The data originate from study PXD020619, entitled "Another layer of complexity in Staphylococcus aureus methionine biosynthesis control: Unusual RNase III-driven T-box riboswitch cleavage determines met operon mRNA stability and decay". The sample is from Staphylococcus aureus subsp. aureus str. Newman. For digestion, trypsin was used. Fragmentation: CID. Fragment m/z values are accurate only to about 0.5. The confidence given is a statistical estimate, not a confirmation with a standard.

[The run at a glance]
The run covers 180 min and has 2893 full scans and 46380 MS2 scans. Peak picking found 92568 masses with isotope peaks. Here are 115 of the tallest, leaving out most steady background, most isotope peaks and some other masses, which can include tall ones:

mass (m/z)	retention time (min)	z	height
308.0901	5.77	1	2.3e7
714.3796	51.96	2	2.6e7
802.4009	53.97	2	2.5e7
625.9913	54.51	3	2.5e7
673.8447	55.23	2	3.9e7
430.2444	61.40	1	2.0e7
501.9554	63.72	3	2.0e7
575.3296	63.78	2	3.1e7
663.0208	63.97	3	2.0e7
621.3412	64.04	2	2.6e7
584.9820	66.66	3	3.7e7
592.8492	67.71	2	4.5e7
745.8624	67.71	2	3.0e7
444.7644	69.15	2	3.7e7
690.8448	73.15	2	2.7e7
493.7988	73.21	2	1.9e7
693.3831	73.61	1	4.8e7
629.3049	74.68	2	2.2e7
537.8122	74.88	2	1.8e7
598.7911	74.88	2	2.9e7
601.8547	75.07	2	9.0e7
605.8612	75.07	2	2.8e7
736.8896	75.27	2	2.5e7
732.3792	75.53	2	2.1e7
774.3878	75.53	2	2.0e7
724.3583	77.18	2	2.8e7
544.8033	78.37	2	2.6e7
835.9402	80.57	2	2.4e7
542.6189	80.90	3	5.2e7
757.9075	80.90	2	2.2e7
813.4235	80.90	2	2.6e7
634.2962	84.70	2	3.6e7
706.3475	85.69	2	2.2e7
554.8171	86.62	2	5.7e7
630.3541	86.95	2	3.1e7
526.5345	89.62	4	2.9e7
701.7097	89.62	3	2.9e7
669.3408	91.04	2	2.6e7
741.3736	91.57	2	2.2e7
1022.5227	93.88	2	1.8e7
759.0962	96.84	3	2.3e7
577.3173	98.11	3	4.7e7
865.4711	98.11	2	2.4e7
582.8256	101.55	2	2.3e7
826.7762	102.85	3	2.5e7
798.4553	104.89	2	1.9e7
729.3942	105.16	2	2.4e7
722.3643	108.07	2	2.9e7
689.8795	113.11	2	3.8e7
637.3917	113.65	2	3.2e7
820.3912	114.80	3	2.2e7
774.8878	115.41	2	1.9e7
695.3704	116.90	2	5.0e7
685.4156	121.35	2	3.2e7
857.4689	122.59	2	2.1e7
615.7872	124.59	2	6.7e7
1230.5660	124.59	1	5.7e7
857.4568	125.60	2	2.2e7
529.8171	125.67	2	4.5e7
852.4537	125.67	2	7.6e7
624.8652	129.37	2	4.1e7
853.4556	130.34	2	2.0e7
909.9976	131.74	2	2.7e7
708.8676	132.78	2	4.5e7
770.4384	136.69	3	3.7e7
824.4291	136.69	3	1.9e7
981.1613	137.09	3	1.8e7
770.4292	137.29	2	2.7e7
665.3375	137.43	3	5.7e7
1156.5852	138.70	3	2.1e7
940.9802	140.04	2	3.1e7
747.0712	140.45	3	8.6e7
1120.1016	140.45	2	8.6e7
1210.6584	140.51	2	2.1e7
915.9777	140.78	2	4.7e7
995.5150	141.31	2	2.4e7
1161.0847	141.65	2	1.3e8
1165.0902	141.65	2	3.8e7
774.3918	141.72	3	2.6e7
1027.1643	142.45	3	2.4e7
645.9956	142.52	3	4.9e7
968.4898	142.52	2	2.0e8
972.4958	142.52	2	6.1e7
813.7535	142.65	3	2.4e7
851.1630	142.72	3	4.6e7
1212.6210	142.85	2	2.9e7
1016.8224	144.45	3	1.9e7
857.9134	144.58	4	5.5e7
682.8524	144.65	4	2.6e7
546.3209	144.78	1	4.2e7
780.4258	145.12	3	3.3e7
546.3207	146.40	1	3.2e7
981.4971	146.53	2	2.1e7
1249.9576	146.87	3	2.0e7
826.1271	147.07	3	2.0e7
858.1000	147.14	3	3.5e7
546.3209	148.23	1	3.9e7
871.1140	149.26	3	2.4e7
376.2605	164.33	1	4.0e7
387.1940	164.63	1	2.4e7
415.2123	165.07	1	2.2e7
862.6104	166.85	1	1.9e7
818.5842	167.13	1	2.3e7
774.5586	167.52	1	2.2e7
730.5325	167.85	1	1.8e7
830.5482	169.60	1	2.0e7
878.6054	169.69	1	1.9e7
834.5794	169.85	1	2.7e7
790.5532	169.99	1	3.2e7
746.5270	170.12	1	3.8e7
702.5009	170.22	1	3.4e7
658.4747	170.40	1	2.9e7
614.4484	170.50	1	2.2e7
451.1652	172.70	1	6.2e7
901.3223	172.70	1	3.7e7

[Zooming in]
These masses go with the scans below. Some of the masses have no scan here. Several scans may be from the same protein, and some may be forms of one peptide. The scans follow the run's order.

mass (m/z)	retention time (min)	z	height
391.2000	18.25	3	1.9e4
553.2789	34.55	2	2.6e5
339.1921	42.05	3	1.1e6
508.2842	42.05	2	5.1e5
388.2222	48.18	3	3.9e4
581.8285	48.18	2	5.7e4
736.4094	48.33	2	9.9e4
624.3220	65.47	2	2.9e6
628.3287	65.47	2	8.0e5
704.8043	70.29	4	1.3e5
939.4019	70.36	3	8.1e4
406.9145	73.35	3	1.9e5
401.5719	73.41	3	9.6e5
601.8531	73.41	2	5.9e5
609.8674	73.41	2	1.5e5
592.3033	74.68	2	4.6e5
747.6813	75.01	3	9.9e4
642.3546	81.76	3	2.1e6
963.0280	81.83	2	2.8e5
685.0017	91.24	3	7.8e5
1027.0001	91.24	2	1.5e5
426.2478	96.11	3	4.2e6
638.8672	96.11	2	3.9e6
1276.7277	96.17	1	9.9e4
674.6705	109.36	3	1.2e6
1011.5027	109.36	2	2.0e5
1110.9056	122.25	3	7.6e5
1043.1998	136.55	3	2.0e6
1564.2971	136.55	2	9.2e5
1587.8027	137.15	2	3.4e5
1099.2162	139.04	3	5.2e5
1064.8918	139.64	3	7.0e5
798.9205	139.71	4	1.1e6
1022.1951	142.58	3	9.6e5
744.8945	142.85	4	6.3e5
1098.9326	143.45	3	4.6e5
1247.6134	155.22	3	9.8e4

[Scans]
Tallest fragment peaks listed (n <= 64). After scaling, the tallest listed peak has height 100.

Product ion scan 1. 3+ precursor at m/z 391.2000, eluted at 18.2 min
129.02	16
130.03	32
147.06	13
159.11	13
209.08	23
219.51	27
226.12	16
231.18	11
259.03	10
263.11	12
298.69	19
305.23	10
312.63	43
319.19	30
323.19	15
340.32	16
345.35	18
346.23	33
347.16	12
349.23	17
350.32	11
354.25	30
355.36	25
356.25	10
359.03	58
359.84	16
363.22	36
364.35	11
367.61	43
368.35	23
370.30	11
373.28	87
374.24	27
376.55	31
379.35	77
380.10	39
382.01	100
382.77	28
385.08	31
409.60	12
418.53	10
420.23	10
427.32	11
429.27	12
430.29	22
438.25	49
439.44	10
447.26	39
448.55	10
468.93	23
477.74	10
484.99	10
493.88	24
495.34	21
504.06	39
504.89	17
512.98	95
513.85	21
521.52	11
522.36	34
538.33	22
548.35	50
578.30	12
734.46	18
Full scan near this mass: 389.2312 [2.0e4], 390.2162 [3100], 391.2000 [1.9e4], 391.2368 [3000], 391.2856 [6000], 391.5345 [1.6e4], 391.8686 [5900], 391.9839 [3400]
Peak labels:
y1+: 147.06
imm. W: 159.11
b3-H2O+: 305.23
b5++: 312.63
y3+: 319.19
b3+: 323.19
b6++: 363.22
y6++: 367.61
b4-H2O+: 420.23
b7++: 427.32
y4-H2O+: 429.27
y4-NH3+: 430.29
b4+: 438.25
b4+ iso1: 439.44
y4+: 447.26
b8++: 477.74
y8++: 493.88
y5+: 548.35
y6+: 734.46
Possible identities:
- GKHDWTQTAK (very high, 99%)

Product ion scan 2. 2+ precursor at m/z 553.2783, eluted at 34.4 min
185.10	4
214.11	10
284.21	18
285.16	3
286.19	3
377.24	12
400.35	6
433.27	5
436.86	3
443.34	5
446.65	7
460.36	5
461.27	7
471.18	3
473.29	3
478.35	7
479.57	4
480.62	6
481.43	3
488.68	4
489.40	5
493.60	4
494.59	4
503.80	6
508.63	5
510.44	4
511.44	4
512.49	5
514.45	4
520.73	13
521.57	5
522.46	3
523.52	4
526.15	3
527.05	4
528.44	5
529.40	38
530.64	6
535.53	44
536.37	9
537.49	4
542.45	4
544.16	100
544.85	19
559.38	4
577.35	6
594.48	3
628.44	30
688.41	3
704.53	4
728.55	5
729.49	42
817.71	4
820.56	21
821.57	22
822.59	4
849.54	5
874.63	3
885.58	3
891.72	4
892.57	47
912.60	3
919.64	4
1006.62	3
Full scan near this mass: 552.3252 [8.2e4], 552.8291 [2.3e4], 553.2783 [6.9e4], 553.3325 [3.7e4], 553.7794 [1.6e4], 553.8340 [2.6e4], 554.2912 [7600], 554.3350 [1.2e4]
Peak labels:
b2+: 214.11
b3+: 377.24
y3+: 400.35
b4-H2O+: 460.36
b4-NH3+: 461.27
b4+: 478.35
y8++: 503.80
y4+: 529.40
parent-H2O++: 544.16
b5-H2O+: 559.38
b5+: 577.35
y5+: 628.44
b6-H2O+: 688.41
y6+: 729.49
b7+: 820.56
y7-H2O+: 874.63
y7+: 892.57
y8+: 1006.62
Possible identities:
- VNYTVENTR[Label:13C(6)15N(4)] (very high, 99%)

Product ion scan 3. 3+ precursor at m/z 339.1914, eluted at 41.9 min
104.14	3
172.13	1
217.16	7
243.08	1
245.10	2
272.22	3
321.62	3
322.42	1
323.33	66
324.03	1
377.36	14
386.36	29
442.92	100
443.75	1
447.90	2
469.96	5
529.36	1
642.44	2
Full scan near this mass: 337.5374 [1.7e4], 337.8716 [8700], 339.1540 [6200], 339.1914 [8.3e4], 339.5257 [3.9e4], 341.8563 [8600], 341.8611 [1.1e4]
Peak labels:
a2+: 217.16
b2+: 245.10
y2+: 272.22
y5++: 321.62
y6-H2O++: 377.36
y6++: 386.36
y7++: 442.92
y4+: 529.36
y5+: 642.44
Possible identities:
- MIEIEKPR (very high, 99%)

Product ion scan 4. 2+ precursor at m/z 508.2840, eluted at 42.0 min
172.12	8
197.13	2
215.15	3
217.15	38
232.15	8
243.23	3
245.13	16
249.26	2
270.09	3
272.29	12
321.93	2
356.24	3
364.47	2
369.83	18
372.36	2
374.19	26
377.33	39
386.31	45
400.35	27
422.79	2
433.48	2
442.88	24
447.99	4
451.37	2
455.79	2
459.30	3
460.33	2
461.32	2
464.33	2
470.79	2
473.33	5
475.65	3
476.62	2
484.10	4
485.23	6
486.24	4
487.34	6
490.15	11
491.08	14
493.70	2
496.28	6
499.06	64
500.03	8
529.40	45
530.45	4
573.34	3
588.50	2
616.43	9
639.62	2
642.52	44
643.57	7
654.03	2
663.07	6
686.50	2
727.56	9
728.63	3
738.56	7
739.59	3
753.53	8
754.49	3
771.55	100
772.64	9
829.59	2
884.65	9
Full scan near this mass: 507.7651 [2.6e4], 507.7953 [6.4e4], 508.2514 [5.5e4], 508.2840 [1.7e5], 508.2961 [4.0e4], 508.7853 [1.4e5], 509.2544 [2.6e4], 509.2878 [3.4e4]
The same neutral mass as scan 3, at another charge and at about the same time. Recurring here: that scan's b2+, y2+, y4+, y5+, y6++ and y7++.
Peak labels:
a2+: 217.15
b2+: 245.13
y2+: 272.29
b3-H2O+: 356.24
b3+: 374.19
y6-H2O++: 377.33
y6++: 386.31
y3+: 400.35
y7++: 442.88
b4+: 487.34
parent-H2O++: 499.06
y4+: 529.40
y4+ iso1: 530.45
b5+: 616.43
y5+: 642.52
y5+ iso1: 643.57
b6-NH3+: 727.56
b6-NH3+ iso1: 728.63
y6-H2O+: 753.53
y6+: 771.55
y6+ iso1: 772.64
y7+: 884.65
Possible identities:
- MIEIEKPR (very high, 99%)

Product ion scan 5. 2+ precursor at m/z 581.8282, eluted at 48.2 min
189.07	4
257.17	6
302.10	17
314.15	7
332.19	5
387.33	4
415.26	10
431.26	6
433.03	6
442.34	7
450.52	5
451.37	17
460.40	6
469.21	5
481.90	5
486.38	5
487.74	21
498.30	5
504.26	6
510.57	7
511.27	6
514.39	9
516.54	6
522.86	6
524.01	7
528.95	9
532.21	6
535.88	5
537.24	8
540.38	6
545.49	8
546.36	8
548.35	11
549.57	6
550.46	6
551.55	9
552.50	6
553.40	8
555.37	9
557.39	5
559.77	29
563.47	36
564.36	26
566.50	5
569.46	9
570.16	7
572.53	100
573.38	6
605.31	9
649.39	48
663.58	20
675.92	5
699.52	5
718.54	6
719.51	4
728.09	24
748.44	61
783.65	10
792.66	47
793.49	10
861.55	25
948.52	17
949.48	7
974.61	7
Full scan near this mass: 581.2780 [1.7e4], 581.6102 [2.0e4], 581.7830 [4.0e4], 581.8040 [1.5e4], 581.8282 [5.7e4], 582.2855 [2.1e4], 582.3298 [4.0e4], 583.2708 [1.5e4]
Peak labels:
b2+: 189.07
y2-H2O+: 257.17
b3+: 302.10
y3+: 332.19
a4+: 387.33
b4+: 415.26
y8++: 431.26
a5+: 486.38
y9++: 487.74
b5+: 514.39
y5+: 548.35
y10++: 553.40
parent-H2O++: 572.53
y6+: 649.39
y7+: 748.44
y8+: 861.55
y9+: 974.61
Possible identities:
- GMLLVTTDGKK (very high, 99%)

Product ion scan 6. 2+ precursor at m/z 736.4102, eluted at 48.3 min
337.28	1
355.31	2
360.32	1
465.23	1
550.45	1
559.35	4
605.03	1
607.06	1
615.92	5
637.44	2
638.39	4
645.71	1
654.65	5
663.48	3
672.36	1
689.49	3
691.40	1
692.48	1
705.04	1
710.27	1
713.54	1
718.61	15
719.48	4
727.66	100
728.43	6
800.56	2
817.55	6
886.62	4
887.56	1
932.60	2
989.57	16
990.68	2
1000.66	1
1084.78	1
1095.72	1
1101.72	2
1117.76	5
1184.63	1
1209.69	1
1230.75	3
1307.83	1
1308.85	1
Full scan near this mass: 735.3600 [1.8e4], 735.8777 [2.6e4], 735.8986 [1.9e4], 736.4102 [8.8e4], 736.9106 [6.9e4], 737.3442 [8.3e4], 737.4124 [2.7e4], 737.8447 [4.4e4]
Peak labels:
y3+: 360.32
y10++: 559.35
y11++: 615.92
b6-H2O+: 637.44
b6-NH3+: 638.39
y6+: 689.49
parent-H2O++: 727.66
y7-NH3+: 800.56
y7+: 817.55
y8+: 932.60
y9+: 989.57
y9+ iso1: 990.68
y10+: 1117.76
y11+: 1230.75
Possible identities:
- QLIKGDQSLENVK (very high, 99%)

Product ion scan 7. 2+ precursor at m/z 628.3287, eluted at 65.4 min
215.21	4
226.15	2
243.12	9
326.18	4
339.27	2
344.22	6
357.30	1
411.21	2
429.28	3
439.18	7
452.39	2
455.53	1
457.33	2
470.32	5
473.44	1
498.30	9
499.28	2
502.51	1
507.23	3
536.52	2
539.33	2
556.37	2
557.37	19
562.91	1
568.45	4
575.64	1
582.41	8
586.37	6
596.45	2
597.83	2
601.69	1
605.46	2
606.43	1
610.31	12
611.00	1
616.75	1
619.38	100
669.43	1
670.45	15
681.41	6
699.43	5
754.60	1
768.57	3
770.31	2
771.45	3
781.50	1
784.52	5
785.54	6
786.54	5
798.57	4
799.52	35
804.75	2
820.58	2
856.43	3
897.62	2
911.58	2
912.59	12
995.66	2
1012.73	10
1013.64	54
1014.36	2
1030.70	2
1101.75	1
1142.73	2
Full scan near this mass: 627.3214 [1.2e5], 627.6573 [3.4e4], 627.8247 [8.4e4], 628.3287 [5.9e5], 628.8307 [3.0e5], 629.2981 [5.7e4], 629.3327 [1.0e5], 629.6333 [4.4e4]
Peak labels:
a2+: 215.21
b2+: 243.12
b3-H2O+: 326.18
b3+: 344.22
a4+: 429.28
b4+: 457.33
y4+: 470.32
y9-H2O++: 498.30
y5+: 557.37
b5-H2O+: 568.45
b5+: 586.37
parent-H2O++: 619.38
y6+: 670.45
b6-H2O+: 681.41
b6+: 699.43
b7-H2O+: 768.57
b7+: 786.54
y7+: 799.52
y8+: 912.59
y9+: 1013.64
b9+: 1030.70
y10+: 1142.73
Possible identities:
- IETIEISEDAK[Label:13C(6)15N(2)] (very high, 99%)

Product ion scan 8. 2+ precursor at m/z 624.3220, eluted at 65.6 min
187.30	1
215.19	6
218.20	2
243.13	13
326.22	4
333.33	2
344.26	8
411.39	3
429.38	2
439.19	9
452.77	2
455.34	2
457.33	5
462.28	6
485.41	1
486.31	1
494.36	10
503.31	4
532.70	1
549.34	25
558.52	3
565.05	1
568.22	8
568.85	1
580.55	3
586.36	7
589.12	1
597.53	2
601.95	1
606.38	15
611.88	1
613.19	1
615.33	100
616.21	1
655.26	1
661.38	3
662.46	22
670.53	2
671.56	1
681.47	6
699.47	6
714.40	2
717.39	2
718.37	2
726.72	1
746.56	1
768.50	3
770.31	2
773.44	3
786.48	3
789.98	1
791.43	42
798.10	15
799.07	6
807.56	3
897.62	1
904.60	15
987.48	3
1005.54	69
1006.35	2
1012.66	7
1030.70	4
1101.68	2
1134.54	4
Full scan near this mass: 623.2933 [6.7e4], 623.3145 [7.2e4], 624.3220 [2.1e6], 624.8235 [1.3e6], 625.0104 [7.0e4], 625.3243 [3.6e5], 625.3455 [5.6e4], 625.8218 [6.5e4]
Relative to scan 7, this peptide measures about 8.01 Da lighter. Shared peaks include that scan's b2+, b3+, b4+, b5+, b6+, b7+ and b9+. Shifted by that mass: that scan's y4+ to 462.28, y5+ to 549.34, y6+ to 662.46, y7+ to 791.43, y8+ to 904.60.
Peak labels:
a2+: 215.19
y2+: 218.20
b2+: 243.13
b3-H2O+: 326.22
y3+: 333.33
b3+: 344.26
b4-H2O+: 439.19
b4+: 457.33
y4+: 462.28
y9-H2O++: 494.36
y9++: 503.31
y5+: 549.34
b5+: 586.36
parent-H2O++: 615.33
y6+: 662.46
b6-H2O+: 681.47
b6+: 699.47
b7-H2O+: 768.50
y7-H2O+: 773.44
b7+: 786.48
y7+: 791.43
y8+: 904.60
y9-H2O+: 987.48
y9+: 1005.54
y9+ iso1: 1006.35
b9-H2O+: 1012.66
b9+: 1030.70
y10+: 1134.54
Possible identities:
- IETIEISEDAK (very high, 99%)

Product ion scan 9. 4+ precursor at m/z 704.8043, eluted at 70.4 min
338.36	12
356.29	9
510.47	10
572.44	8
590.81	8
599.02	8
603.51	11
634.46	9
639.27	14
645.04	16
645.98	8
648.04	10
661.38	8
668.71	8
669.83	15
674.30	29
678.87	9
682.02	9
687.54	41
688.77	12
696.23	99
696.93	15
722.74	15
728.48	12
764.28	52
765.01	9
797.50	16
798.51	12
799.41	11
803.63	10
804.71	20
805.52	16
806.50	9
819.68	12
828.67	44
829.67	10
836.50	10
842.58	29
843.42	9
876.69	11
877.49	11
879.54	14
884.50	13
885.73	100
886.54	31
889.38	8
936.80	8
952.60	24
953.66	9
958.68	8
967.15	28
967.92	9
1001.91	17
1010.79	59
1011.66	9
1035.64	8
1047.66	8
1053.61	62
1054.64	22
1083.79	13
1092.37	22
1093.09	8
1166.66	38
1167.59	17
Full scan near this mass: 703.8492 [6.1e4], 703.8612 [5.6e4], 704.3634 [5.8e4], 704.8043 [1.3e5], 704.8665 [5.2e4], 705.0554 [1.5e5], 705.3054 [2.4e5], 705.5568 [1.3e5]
Peak labels:
b9-H2O++: 572.44
y14+++: 590.81
b5+: 634.46
y5+: 661.38
y12++: 764.28
b6+: 797.50
y13++: 828.67
y20+++: 842.58
b7+: 884.50
y14++: 885.73
y15++: 967.15
y16++: 1010.79
b8+: 1047.66
Possible identities:
- YKNPMYSYNEDGTEHYYEFHTK (high, 90%)

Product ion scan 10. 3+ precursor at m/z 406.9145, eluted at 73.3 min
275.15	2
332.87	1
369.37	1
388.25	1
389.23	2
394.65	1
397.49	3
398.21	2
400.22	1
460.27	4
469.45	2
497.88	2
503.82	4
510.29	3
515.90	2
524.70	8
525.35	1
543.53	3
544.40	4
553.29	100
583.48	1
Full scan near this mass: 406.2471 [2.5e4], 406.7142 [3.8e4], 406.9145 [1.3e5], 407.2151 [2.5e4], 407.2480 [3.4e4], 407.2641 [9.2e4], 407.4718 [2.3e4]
Peak labels:
y8++: 460.27
y9-H2O++: 515.90
y9++: 524.70
y10-H2O++: 544.40
y10++: 553.29
Possible identities:
- IGESIK[Label:13C(6)15N(2)]DVLTK[Label:13C(6)15N(2)] (very high, 99%)

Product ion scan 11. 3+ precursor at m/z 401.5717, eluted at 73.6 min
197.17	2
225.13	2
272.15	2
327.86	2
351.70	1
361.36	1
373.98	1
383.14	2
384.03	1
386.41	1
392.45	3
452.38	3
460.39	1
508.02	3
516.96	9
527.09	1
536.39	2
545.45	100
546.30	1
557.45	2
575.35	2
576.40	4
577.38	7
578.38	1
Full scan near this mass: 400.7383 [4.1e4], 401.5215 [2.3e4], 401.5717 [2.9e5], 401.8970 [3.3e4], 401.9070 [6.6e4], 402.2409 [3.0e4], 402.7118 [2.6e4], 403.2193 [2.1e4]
Relative to scan 10, this peptide measures about 16.03 Da lighter. Shifted by that mass, divided by the ion's charge: scan 10's y8++ to 452.38, y9++ to 516.96, y10++ to 545.45.
Peak labels:
y8++: 452.38
y9-H2O++: 508.02
y9++: 516.96
y10-H2O++: 536.39
y10++: 545.45
Possible identities:
- IGESIKDVLTK (very high, 99%)

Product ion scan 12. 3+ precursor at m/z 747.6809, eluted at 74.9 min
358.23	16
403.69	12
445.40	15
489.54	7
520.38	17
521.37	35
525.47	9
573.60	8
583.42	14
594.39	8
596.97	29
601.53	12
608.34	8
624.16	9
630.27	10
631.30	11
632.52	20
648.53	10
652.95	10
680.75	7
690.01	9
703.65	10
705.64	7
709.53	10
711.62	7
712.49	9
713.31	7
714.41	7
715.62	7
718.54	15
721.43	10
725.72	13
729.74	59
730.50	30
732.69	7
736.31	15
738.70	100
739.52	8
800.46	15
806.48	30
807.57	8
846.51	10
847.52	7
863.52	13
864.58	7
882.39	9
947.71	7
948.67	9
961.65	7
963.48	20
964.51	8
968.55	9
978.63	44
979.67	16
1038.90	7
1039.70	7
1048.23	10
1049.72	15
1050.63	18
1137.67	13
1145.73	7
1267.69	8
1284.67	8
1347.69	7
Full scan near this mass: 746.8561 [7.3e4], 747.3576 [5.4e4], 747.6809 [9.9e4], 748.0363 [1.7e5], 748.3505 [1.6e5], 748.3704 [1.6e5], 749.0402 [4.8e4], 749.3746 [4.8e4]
Peak labels:
y4+: 445.40
b5-H2O+: 520.38
y10++: 525.47
b10++: 596.97
y5+: 608.34
b11++: 632.52
b12++: 690.01
y6+ or b13-H2O++: 709.53
y13-H2O++: 712.49
b13++: 718.54
y13++: 721.43
b7+: 800.46
y7+: 806.48
y7+ iso1: 807.57
y8-NH3+: 846.51
y8+: 863.52
y8+ iso1: 864.58
b8+: 963.48
b8+ iso1: 964.51
y9+: 978.63
y9+ iso1: 979.67
b19++: 1048.23
y10+: 1049.72
Possible identities:
- VTHISMMYNDAN[Deamidated]GPTYQAVK (very high, 98%)

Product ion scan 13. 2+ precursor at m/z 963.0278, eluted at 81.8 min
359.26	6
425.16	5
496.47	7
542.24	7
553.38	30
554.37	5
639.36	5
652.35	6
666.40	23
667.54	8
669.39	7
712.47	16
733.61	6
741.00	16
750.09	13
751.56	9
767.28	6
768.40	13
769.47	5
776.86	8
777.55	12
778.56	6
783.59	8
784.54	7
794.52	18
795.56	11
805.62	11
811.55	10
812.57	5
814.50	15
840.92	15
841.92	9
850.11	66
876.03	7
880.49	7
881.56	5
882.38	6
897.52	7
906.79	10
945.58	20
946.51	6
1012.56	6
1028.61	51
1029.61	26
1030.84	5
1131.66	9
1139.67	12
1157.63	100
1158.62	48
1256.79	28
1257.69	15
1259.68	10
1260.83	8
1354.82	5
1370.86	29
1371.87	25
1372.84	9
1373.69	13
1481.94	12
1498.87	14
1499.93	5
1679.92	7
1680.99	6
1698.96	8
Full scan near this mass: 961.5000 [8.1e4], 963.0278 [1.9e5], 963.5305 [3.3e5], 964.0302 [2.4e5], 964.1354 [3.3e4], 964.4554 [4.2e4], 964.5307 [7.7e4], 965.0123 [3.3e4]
Peak labels:
y3+: 359.26
y4+: 496.47
y5+: 553.38
y5+ iso1: 554.37
b6-NH3+: 652.35
y6+: 666.40
y6+ iso1: 667.54
b6+: 669.39
y13-H2O++: 741.00
y13++: 750.09
b7-NH3+: 751.56
b7+: 768.40
b7+ iso1: 769.47
y7-NH3+: 777.55
y7-NH3+ iso1: 778.56
y7+: 794.52
y7+ iso1: 795.56
y14-H2O++: 805.62
y14++: 814.50
y15++: 850.11
b8-NH3+: 880.49
b8-NH3+ iso1: 881.56
b8+: 897.52
y16++: 906.79
y9+: 1028.61
y9+ iso1: 1029.61
b10+: 1131.66
y10-H2O+: 1139.67
y10+: 1157.63
y10+ iso1: 1158.62
y11+: 1256.79
y11+ iso1: 1257.69
b11+: 1259.68
b11+ iso1: 1260.83
b12-H2O+: 1354.82
y12+: 1370.86
y12+ iso1: 1371.87
y13+: 1498.87
y13+ iso1: 1499.93
b15+: 1679.92
y15+: 1698.96
Possible identities:
- ILAEQNVEAYQIGHIVK (very high, 99%)

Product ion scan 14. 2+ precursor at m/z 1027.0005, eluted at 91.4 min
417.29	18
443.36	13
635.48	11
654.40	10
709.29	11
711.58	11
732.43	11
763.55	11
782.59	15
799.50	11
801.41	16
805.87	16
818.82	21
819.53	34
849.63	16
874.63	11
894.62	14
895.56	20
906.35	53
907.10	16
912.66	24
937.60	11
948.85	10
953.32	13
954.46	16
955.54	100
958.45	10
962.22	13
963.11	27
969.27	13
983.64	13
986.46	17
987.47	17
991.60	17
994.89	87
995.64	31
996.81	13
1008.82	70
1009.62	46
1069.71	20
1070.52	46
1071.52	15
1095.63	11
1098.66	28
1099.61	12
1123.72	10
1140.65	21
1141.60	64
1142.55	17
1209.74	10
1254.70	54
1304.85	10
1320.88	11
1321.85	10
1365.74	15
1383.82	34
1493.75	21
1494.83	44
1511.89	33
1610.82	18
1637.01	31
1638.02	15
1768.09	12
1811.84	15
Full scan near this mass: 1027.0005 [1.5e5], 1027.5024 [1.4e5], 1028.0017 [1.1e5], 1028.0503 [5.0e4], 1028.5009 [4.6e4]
Peak labels:
y3+: 417.29
b5+: 443.36
y6+: 732.43
b8-NH3+: 782.59
b8+: 799.50
y7-H2O+: 801.41
y7+: 819.53
y15++: 849.63
b9-H2O+: 894.62
b9-NH3+: 895.56
y16++: 906.35
b9+: 912.66
y8-H2O+: 937.60
y8+: 955.54
y17++: 963.11
b10+: 983.64
y18++: 991.60
y9+: 1070.52
y9+ iso1: 1071.52
b11+: 1098.66
b11+ iso1: 1099.61
y10+: 1141.60
y10+ iso1: 1142.55
y11+: 1254.70
b13-NH3+: 1304.85
y12-H2O+: 1365.74
y12+: 1383.82
y13+: 1511.89
y14+: 1610.82
b16+: 1637.01
b16+ iso1: 1638.02
b17+: 1768.09
y16+: 1811.84
Possible identities:
- AGINSVQELADK[Label:13C(6)15N(2)]SEADMMK[Label:13C(6)15N(2)] (very high, 99%)

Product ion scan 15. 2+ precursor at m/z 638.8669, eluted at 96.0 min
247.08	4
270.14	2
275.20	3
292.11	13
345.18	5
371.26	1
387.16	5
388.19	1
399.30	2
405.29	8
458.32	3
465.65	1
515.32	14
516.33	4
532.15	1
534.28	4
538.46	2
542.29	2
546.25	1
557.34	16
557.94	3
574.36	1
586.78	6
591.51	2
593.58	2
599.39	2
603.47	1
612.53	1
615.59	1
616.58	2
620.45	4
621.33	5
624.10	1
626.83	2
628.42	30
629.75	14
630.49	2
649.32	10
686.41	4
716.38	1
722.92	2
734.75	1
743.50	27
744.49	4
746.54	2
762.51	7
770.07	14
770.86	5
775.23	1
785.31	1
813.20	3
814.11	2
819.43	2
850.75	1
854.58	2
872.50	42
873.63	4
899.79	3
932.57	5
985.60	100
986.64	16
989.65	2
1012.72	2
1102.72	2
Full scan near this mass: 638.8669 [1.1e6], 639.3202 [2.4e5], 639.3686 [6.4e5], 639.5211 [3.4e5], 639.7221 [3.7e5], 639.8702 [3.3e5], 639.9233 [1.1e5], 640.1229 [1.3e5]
Peak labels:
y2-H2O+: 270.14
b2-NH3+: 275.20
b2+: 292.11
y3+: 345.18
b3-H2O+: 387.16
b3+: 405.29
y4+: 458.32
y5+: 515.32
b4+: 534.28
y10++: 557.34
a5+: 621.33
y6+: 628.42
parent-H2O++: 629.75
b5+: 649.32
y7+: 743.50
b6+: 762.51
b7+: 819.43
y8+: 872.50
y8+ iso1: 873.63
b8+: 932.57
y9+: 985.60
y9+ iso1: 986.64
Possible identities:
- YKLEDLGLGLR (very high, 99%)

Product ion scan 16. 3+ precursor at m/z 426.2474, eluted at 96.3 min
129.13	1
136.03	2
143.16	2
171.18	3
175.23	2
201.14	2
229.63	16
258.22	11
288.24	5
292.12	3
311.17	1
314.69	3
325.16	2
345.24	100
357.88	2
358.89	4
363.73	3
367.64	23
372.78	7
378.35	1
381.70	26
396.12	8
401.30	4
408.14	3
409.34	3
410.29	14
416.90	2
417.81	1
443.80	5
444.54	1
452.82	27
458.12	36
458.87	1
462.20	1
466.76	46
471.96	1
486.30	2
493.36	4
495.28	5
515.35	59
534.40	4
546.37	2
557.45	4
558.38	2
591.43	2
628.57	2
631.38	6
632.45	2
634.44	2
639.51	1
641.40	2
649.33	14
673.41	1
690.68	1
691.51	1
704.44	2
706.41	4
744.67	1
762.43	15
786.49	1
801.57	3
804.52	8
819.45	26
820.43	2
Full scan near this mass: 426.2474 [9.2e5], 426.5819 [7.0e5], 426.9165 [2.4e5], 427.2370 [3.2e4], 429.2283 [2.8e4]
Same neutral mass as scan 15, at another charge and at about the same time. Recurring here: scan 15's b2+, b4+, b5+, b6+, b7+, y3+, y5+ and y10++.
Peak labels:
y4++: 229.63
y5++: 258.22
y2+: 288.24
b2+: 292.12
y6++: 314.69
b5++: 325.16
y3+: 345.24
b6++: 381.70
b7++: 410.29
b8++: 466.76
y9++: 493.36
b9++: 495.28
y5+: 515.35
b4+: 534.40
y10++: 557.45
b5-H2O+: 631.38
b5-H2O+ iso1: 632.45
b5+: 649.33
b6+: 762.43
b7+: 819.45
b7+ iso1: 820.43
Possible identities:
- YKLEDLGLGLR (very high, 99%)

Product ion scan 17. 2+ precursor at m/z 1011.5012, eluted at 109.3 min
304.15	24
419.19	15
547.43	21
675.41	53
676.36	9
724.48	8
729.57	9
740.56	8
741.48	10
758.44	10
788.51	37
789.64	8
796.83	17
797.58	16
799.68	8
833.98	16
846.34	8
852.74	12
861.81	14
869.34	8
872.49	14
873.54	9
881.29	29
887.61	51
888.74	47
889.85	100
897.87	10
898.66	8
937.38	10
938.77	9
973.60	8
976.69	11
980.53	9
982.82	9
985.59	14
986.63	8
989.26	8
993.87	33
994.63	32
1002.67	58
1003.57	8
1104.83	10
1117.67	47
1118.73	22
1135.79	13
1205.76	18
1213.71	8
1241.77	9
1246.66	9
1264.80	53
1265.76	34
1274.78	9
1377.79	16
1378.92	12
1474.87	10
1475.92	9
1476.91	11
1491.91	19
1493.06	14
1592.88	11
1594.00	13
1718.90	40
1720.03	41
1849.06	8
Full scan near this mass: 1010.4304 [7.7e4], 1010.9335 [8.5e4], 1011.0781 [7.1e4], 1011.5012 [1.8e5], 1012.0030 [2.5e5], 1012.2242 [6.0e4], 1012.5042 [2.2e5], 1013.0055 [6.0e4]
Peak labels:
y2+: 304.15
y3+: 419.19
y4+: 547.43
y5+: 675.41
y5+ iso1: 676.36
b7-H2O+: 740.56
b7-NH3+: 741.48
b7+: 758.44
y6+: 788.51
y6+ iso1: 789.64
y7+: 887.61
y15++: 889.85
y8-NH3+: 985.59
y8-NH3+ iso1: 986.63
y9+: 1117.67
y9+ iso1: 1118.73
y10-H2O+: 1246.66
y10+: 1264.80
y10+ iso1: 1265.76
y11+: 1377.79
y11+ iso1: 1378.92
y12-NH3+: 1474.87
y12+: 1491.91
y12+ iso1: 1493.06
y13+: 1592.88
y13+ iso1: 1594.00
b15+: 1718.90
b15+ iso1: 1720.03
Possible identities:
- MIGQTNLFDDVLKQDER (very high, 99%)

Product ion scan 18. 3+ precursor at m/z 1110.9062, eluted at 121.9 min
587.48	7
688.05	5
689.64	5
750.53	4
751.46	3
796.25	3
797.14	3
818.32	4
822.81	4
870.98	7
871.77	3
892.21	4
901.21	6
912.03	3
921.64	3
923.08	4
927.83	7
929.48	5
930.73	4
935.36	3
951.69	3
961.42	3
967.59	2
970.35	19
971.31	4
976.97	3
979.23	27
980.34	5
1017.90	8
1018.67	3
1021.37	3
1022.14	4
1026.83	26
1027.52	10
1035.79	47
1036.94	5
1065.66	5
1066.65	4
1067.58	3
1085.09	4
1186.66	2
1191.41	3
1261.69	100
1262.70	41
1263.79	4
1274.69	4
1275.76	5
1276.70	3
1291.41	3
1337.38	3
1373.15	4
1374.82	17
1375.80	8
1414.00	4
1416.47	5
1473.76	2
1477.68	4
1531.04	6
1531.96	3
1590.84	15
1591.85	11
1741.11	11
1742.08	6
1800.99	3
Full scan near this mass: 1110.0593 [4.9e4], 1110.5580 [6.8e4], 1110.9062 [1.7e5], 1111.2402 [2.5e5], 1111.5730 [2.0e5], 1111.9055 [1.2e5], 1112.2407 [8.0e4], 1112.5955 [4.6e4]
Peak labels:
y5+: 587.48
y12++: 688.05
b7+: 689.64
y6+: 750.53
y6+ iso1: 751.46
b15++: 796.25
y15++: 822.81
b17++: 901.21
y17++: 927.83
b19-H2O++: 970.35
b19++: 979.23
b20-H2O++: 1026.83
b20++: 1035.79
y9+: 1065.66
y9+ iso1: 1066.65
b23++: 1191.41
y11+: 1261.69
y11+ iso1: 1262.70
b12+: 1275.76
b12+ iso1: 1276.70
b25++: 1291.41
y12+: 1374.82
y12+ iso1: 1375.80
y26++: 1414.00
b27++: 1416.47
b15+: 1590.84
b15+ iso1: 1591.85
y16+: 1741.11
y16+ iso1: 1742.08
b17+: 1800.99
Possible identities:
- GRGYALAEQNNTSDLPIGVIPVDSLYSPVER (very high, 99%)

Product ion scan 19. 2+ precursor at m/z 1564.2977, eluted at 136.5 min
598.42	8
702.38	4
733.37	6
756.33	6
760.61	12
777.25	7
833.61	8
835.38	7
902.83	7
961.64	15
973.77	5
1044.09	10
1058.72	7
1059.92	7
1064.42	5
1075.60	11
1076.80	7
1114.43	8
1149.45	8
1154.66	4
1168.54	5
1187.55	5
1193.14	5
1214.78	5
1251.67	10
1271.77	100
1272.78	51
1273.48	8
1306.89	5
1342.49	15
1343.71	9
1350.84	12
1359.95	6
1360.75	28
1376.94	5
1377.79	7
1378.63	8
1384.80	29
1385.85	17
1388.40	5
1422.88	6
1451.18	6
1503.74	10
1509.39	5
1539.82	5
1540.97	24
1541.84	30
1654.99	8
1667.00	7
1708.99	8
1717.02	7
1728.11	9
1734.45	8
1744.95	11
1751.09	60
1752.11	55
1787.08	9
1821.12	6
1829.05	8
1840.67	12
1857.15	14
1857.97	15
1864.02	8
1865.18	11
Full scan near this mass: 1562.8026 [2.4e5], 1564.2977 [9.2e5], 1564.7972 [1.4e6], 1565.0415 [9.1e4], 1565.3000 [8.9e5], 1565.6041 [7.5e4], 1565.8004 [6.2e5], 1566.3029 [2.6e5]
Peak labels:
b7+: 733.37
y6+: 760.61
b9+: 961.64
y9-NH3+: 1058.72
y9+: 1075.60
y9+ iso1: 1076.80
b11+: 1149.45
y11+: 1271.77
y11+ iso1: 1272.78
b13-NH3+: 1360.75
b13+: 1377.79
y12+: 1384.80
y12+ iso1: 1385.85
y14+: 1540.97
y16+: 1751.09
y16+ iso1: 1752.11
a18+: 1829.05
b18+: 1857.15
b18+ iso1: 1857.97
y17+: 1864.02
y17+ iso1: 1865.18
Possible identities:
- GYALAEQNNTSDLPIGVIPVDSLYSPVER[Label:13C(6)15N(4)] (high, 90%)

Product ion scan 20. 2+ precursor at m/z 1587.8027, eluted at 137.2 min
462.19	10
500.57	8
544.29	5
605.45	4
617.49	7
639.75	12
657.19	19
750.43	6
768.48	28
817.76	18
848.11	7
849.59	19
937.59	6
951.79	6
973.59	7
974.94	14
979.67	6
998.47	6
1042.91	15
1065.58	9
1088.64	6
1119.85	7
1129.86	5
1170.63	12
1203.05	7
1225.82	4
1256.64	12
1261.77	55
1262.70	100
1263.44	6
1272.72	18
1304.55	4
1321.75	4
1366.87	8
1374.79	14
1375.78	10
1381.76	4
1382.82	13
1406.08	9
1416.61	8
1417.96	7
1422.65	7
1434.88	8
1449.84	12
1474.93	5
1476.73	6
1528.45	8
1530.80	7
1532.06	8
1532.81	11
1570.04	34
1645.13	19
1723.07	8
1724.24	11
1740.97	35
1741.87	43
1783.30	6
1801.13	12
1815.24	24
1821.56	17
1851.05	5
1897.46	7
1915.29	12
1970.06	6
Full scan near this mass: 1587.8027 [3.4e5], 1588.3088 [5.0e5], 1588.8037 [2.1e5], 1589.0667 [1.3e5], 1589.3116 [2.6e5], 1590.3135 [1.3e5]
Peak labels:
b4+: 462.19
y4+: 500.57
y6+: 750.43
y9+: 1065.58
b10+: 1119.85
y11+: 1261.77
b12-NH3+: 1304.55
b12+: 1321.75
y12+: 1374.79
y12+ iso1: 1375.78
b13-H2O+: 1416.61
b13-NH3+: 1417.96
b13+: 1434.88
b15+: 1645.13
y16-H2O+: 1723.07
y16+: 1740.97
y16+ iso1: 1741.87
b17+: 1801.13
Possible identities:
- [Carbamidomethyl]-GYALAEQNNTSDLPIGVIPVDSLYSPVER (very low, 35%)

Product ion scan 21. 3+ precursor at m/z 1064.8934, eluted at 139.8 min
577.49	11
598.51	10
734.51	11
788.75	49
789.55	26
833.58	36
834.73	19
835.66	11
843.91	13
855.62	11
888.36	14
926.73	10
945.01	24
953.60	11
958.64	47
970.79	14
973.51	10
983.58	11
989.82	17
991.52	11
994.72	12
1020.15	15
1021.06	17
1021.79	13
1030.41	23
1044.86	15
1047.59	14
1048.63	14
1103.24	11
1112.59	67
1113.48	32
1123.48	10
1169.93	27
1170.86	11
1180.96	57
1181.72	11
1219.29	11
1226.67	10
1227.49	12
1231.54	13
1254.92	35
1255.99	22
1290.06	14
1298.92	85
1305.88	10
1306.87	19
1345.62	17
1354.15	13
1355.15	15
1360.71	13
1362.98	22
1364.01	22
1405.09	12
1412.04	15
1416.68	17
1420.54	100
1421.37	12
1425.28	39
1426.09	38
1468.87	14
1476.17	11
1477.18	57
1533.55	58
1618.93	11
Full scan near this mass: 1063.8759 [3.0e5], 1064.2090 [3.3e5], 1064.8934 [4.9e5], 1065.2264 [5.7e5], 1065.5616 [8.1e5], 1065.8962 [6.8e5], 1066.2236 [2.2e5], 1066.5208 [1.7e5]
Peak labels:
b5+: 598.51
y6+: 734.51
y13++: 788.75
y7+: 833.58
y7+ iso1: 834.73
b8+: 855.62
y17++: 1020.15
b20++: 1123.48
y20++: 1169.93
b21++: 1180.96
y22++: 1254.92
y11+: 1305.88
y24++: 1362.98
y26++: 1476.17
Possible identities:
- KLINESGIDLASNFDNRPFIDVFLEPTK (high, 90%)

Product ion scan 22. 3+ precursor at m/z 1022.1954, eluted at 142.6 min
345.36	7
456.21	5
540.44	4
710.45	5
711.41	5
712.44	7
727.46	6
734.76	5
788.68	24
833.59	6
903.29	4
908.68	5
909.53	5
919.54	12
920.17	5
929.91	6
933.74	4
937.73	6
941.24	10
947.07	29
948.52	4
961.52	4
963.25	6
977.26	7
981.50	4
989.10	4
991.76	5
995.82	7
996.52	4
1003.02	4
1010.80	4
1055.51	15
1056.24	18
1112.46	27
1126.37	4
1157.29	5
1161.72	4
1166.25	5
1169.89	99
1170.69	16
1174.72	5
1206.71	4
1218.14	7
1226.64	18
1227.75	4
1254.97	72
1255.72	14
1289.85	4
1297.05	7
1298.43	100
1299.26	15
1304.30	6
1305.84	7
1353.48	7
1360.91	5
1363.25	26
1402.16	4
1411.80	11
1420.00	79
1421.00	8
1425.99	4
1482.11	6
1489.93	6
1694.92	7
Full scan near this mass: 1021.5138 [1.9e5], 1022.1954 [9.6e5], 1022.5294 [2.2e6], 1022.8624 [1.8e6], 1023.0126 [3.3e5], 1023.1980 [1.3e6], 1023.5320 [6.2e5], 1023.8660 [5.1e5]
Compared with scan 21, this peptide measures about 128.09 Da lighter. The peaks in common include that scan's y7+, y11+, y13++, y20++ and y22++. Shifted by that mass, divided by the ion's charge: that scan's b8+ to 727.46 (b7+ here), y24++ to 1298.43 (y23++ here).
Peak labels:
y3+: 345.36
y4-H2O+: 456.21
b7-NH3+: 710.45
b7+: 727.46
y13++: 788.68
y7+: 833.59
y15++: 919.54
y25-H2O+++ or y25-NH3+++: 941.24
y25+++: 947.07
y8+: 948.52
y18++: 1055.51
y19++: 1112.46
b21++: 1166.25
y20++: 1169.89
y22++: 1254.97
y23++: 1298.43
y11+: 1305.84
b24++: 1360.91
y25++: 1420.00
Possible identities:
- LINESGIDLASNFDNRPFIDVFLEPTK (very high, 99%)

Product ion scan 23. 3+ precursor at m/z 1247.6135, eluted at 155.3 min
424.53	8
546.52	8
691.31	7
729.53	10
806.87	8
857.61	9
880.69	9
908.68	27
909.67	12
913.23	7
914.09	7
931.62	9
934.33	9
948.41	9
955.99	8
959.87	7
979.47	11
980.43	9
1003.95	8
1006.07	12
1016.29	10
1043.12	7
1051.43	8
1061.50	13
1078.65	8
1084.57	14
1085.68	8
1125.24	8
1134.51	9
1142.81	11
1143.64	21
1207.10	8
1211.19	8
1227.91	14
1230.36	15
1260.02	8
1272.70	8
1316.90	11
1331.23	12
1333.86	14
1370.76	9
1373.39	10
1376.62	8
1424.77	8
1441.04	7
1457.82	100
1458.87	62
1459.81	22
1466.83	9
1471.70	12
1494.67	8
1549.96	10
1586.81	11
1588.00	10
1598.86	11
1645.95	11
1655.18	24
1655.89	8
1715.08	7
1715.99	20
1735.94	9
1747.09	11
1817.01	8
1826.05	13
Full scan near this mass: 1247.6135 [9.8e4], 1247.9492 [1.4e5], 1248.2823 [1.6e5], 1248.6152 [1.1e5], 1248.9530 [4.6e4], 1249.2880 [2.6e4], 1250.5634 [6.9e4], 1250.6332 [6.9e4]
Peak labels:
y6-H2O+: 691.31
y12++: 729.53
y16++: 908.68
b17++: 913.23
b10+: 979.47
y9+: 1084.57
y9+ iso1: 1085.68
b22++: 1142.81
y12+: 1457.82
y12+ iso1: 1458.87
y26++: 1466.83
y13+: 1586.81
y13+ iso1: 1588.00
b30-H2O++: 1645.95
b30++: 1655.18
y15+: 1715.08
y32-H2O++: 1735.94
Possible identities:
- HDSIGIDAVAMC[Carbamidomethyl]VNDILTTGAEPLYFLDYIATNK (high, 90%)

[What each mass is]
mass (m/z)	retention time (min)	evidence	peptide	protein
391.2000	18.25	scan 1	GKHDWTQTAK	Uncharacterized protein (A0A0H3K8I0)
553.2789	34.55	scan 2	VNYTVENTR[Label:13C(6)15N(4)]	rpoA
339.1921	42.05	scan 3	MIEIEKPR	rpoA
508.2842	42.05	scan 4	MIEIEKPR	rpoA
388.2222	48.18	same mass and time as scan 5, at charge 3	GMLLVTTDGKK	Uncharacterized protein (A0A0H3KET4)
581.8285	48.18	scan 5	GMLLVTTDGKK	Uncharacterized protein (A0A0H3KET4)
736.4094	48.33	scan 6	QLIKGDQSLENVK	Uncharacterized protein (A0A0H3KET4)
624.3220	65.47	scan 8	IETIEISEDAK	rpoA
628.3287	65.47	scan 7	IETIEISEDAK[Label:13C(6)15N(2)]	rpoA
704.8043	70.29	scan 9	YKNPMYSYNEDGTEHYYEFHTK	Uncharacterized protein (A0A0H3KET4)
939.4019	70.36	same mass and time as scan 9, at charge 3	YKNPMYSYNEDGTEHYYEFHTK	Uncharacterized protein (A0A0H3KET4)
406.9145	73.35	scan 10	IGESIK[Label:13C(6)15N(2)]DVLTK[Label:13C(6)15N(2)]	Uncharacterized protein (A0A0H3KET4)
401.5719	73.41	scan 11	IGESIKDVLTK	Uncharacterized protein (A0A0H3KET4)
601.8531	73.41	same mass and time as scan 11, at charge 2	IGESIKDVLTK	Uncharacterized protein (A0A0H3KET4)
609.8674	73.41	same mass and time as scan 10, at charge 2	IGESIK[Label:13C(6)15N(2)]DVLTK[Label:13C(6)15N(2)]	Uncharacterized protein (A0A0H3KET4)
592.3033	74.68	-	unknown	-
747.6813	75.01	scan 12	VTHISMMYNDAN[Deamidated]GPTYQAVK	Uncharacterized protein (A0A0H3KET4)
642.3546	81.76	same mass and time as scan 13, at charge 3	ILAEQNVEAYQIGHIVK	purM
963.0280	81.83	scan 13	ILAEQNVEAYQIGHIVK	purM
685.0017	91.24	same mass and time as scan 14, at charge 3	AGINSVQELADK[Label:13C(6)15N(2)]SEADMMK[Label:13C(6)15N(2)]	rpoA
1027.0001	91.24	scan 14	AGINSVQELADK[Label:13C(6)15N(2)]SEADMMK[Label:13C(6)15N(2)]	rpoA
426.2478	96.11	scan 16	YKLEDLGLGLR	rpoA
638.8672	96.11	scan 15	YKLEDLGLGLR	rpoA
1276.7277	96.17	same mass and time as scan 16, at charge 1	YKLEDLGLGLR	rpoA
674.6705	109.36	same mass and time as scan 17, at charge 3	MIGQTNLFDDVLKQDER	Uncharacterized protein (A0A0H3K8I0)
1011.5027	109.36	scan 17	MIGQTNLFDDVLKQDER	Uncharacterized protein (A0A0H3K8I0)
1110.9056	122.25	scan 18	GRGYALAEQNNTSDLPIGVIPVDSLYSPVER	rpoA
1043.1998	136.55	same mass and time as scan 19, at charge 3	GYALAEQNNTSDLPIGVIPVDSLYSPVER[Label:13C(6)15N(4)]	rpoA
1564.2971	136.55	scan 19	GYALAEQNNTSDLPIGVIPVDSLYSPVER[Label:13C(6)15N(4)]	rpoA
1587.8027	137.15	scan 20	[Carbamidomethyl]-GYALAEQNNTSDLPIGVIPVDSLYSPVER (only a guess)	rpoA, if the peptide is right
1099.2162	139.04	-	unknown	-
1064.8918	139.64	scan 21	KLINESGIDLASNFDNRPFIDVFLEPTK	purM
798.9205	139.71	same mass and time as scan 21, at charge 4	KLINESGIDLASNFDNRPFIDVFLEPTK	purM
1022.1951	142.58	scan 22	LINESGIDLASNFDNRPFIDVFLEPTK	purM
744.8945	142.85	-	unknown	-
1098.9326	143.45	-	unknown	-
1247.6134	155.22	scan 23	HDSIGIDAVAMC[Carbamidomethyl]VNDILTTGAEPLYFLDYIATNK	purM

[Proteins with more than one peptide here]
- Scans 1 and 17: 2 peptides of Uncharacterized protein (NWMN_1244, A0A0H3K8I0). These scans cover residues 1-17 and 95-104 of its 104 residues.
- Scans 2, 3, 4, 7, 8, 14, 15, 16, 18 and 19: 7 peptides of DNA-directed RNA polymerase subunit alpha (rpoA, A6QJ66). These scans cover residues 1-19, 145-184, 269-287 and 301-311 of its 314 residues. Scan 20 may belong here too.
- Scans 5, 6, 9, 10, 11 and 12: 5 peptides of Uncharacterized protein (NWMN_0585, A0A0H3KET4). These scans cover residues 38-83, 85-95 and 100-119 of its 168 residues.
- Scans 13, 21, 22 and 23: 4 peptides of Phosphoribosylformylglycinamidine cyclo-ligase (purM, A6QFS9). These scans cover residues 77-110, 196-223 and 315-331 of its 342 residues.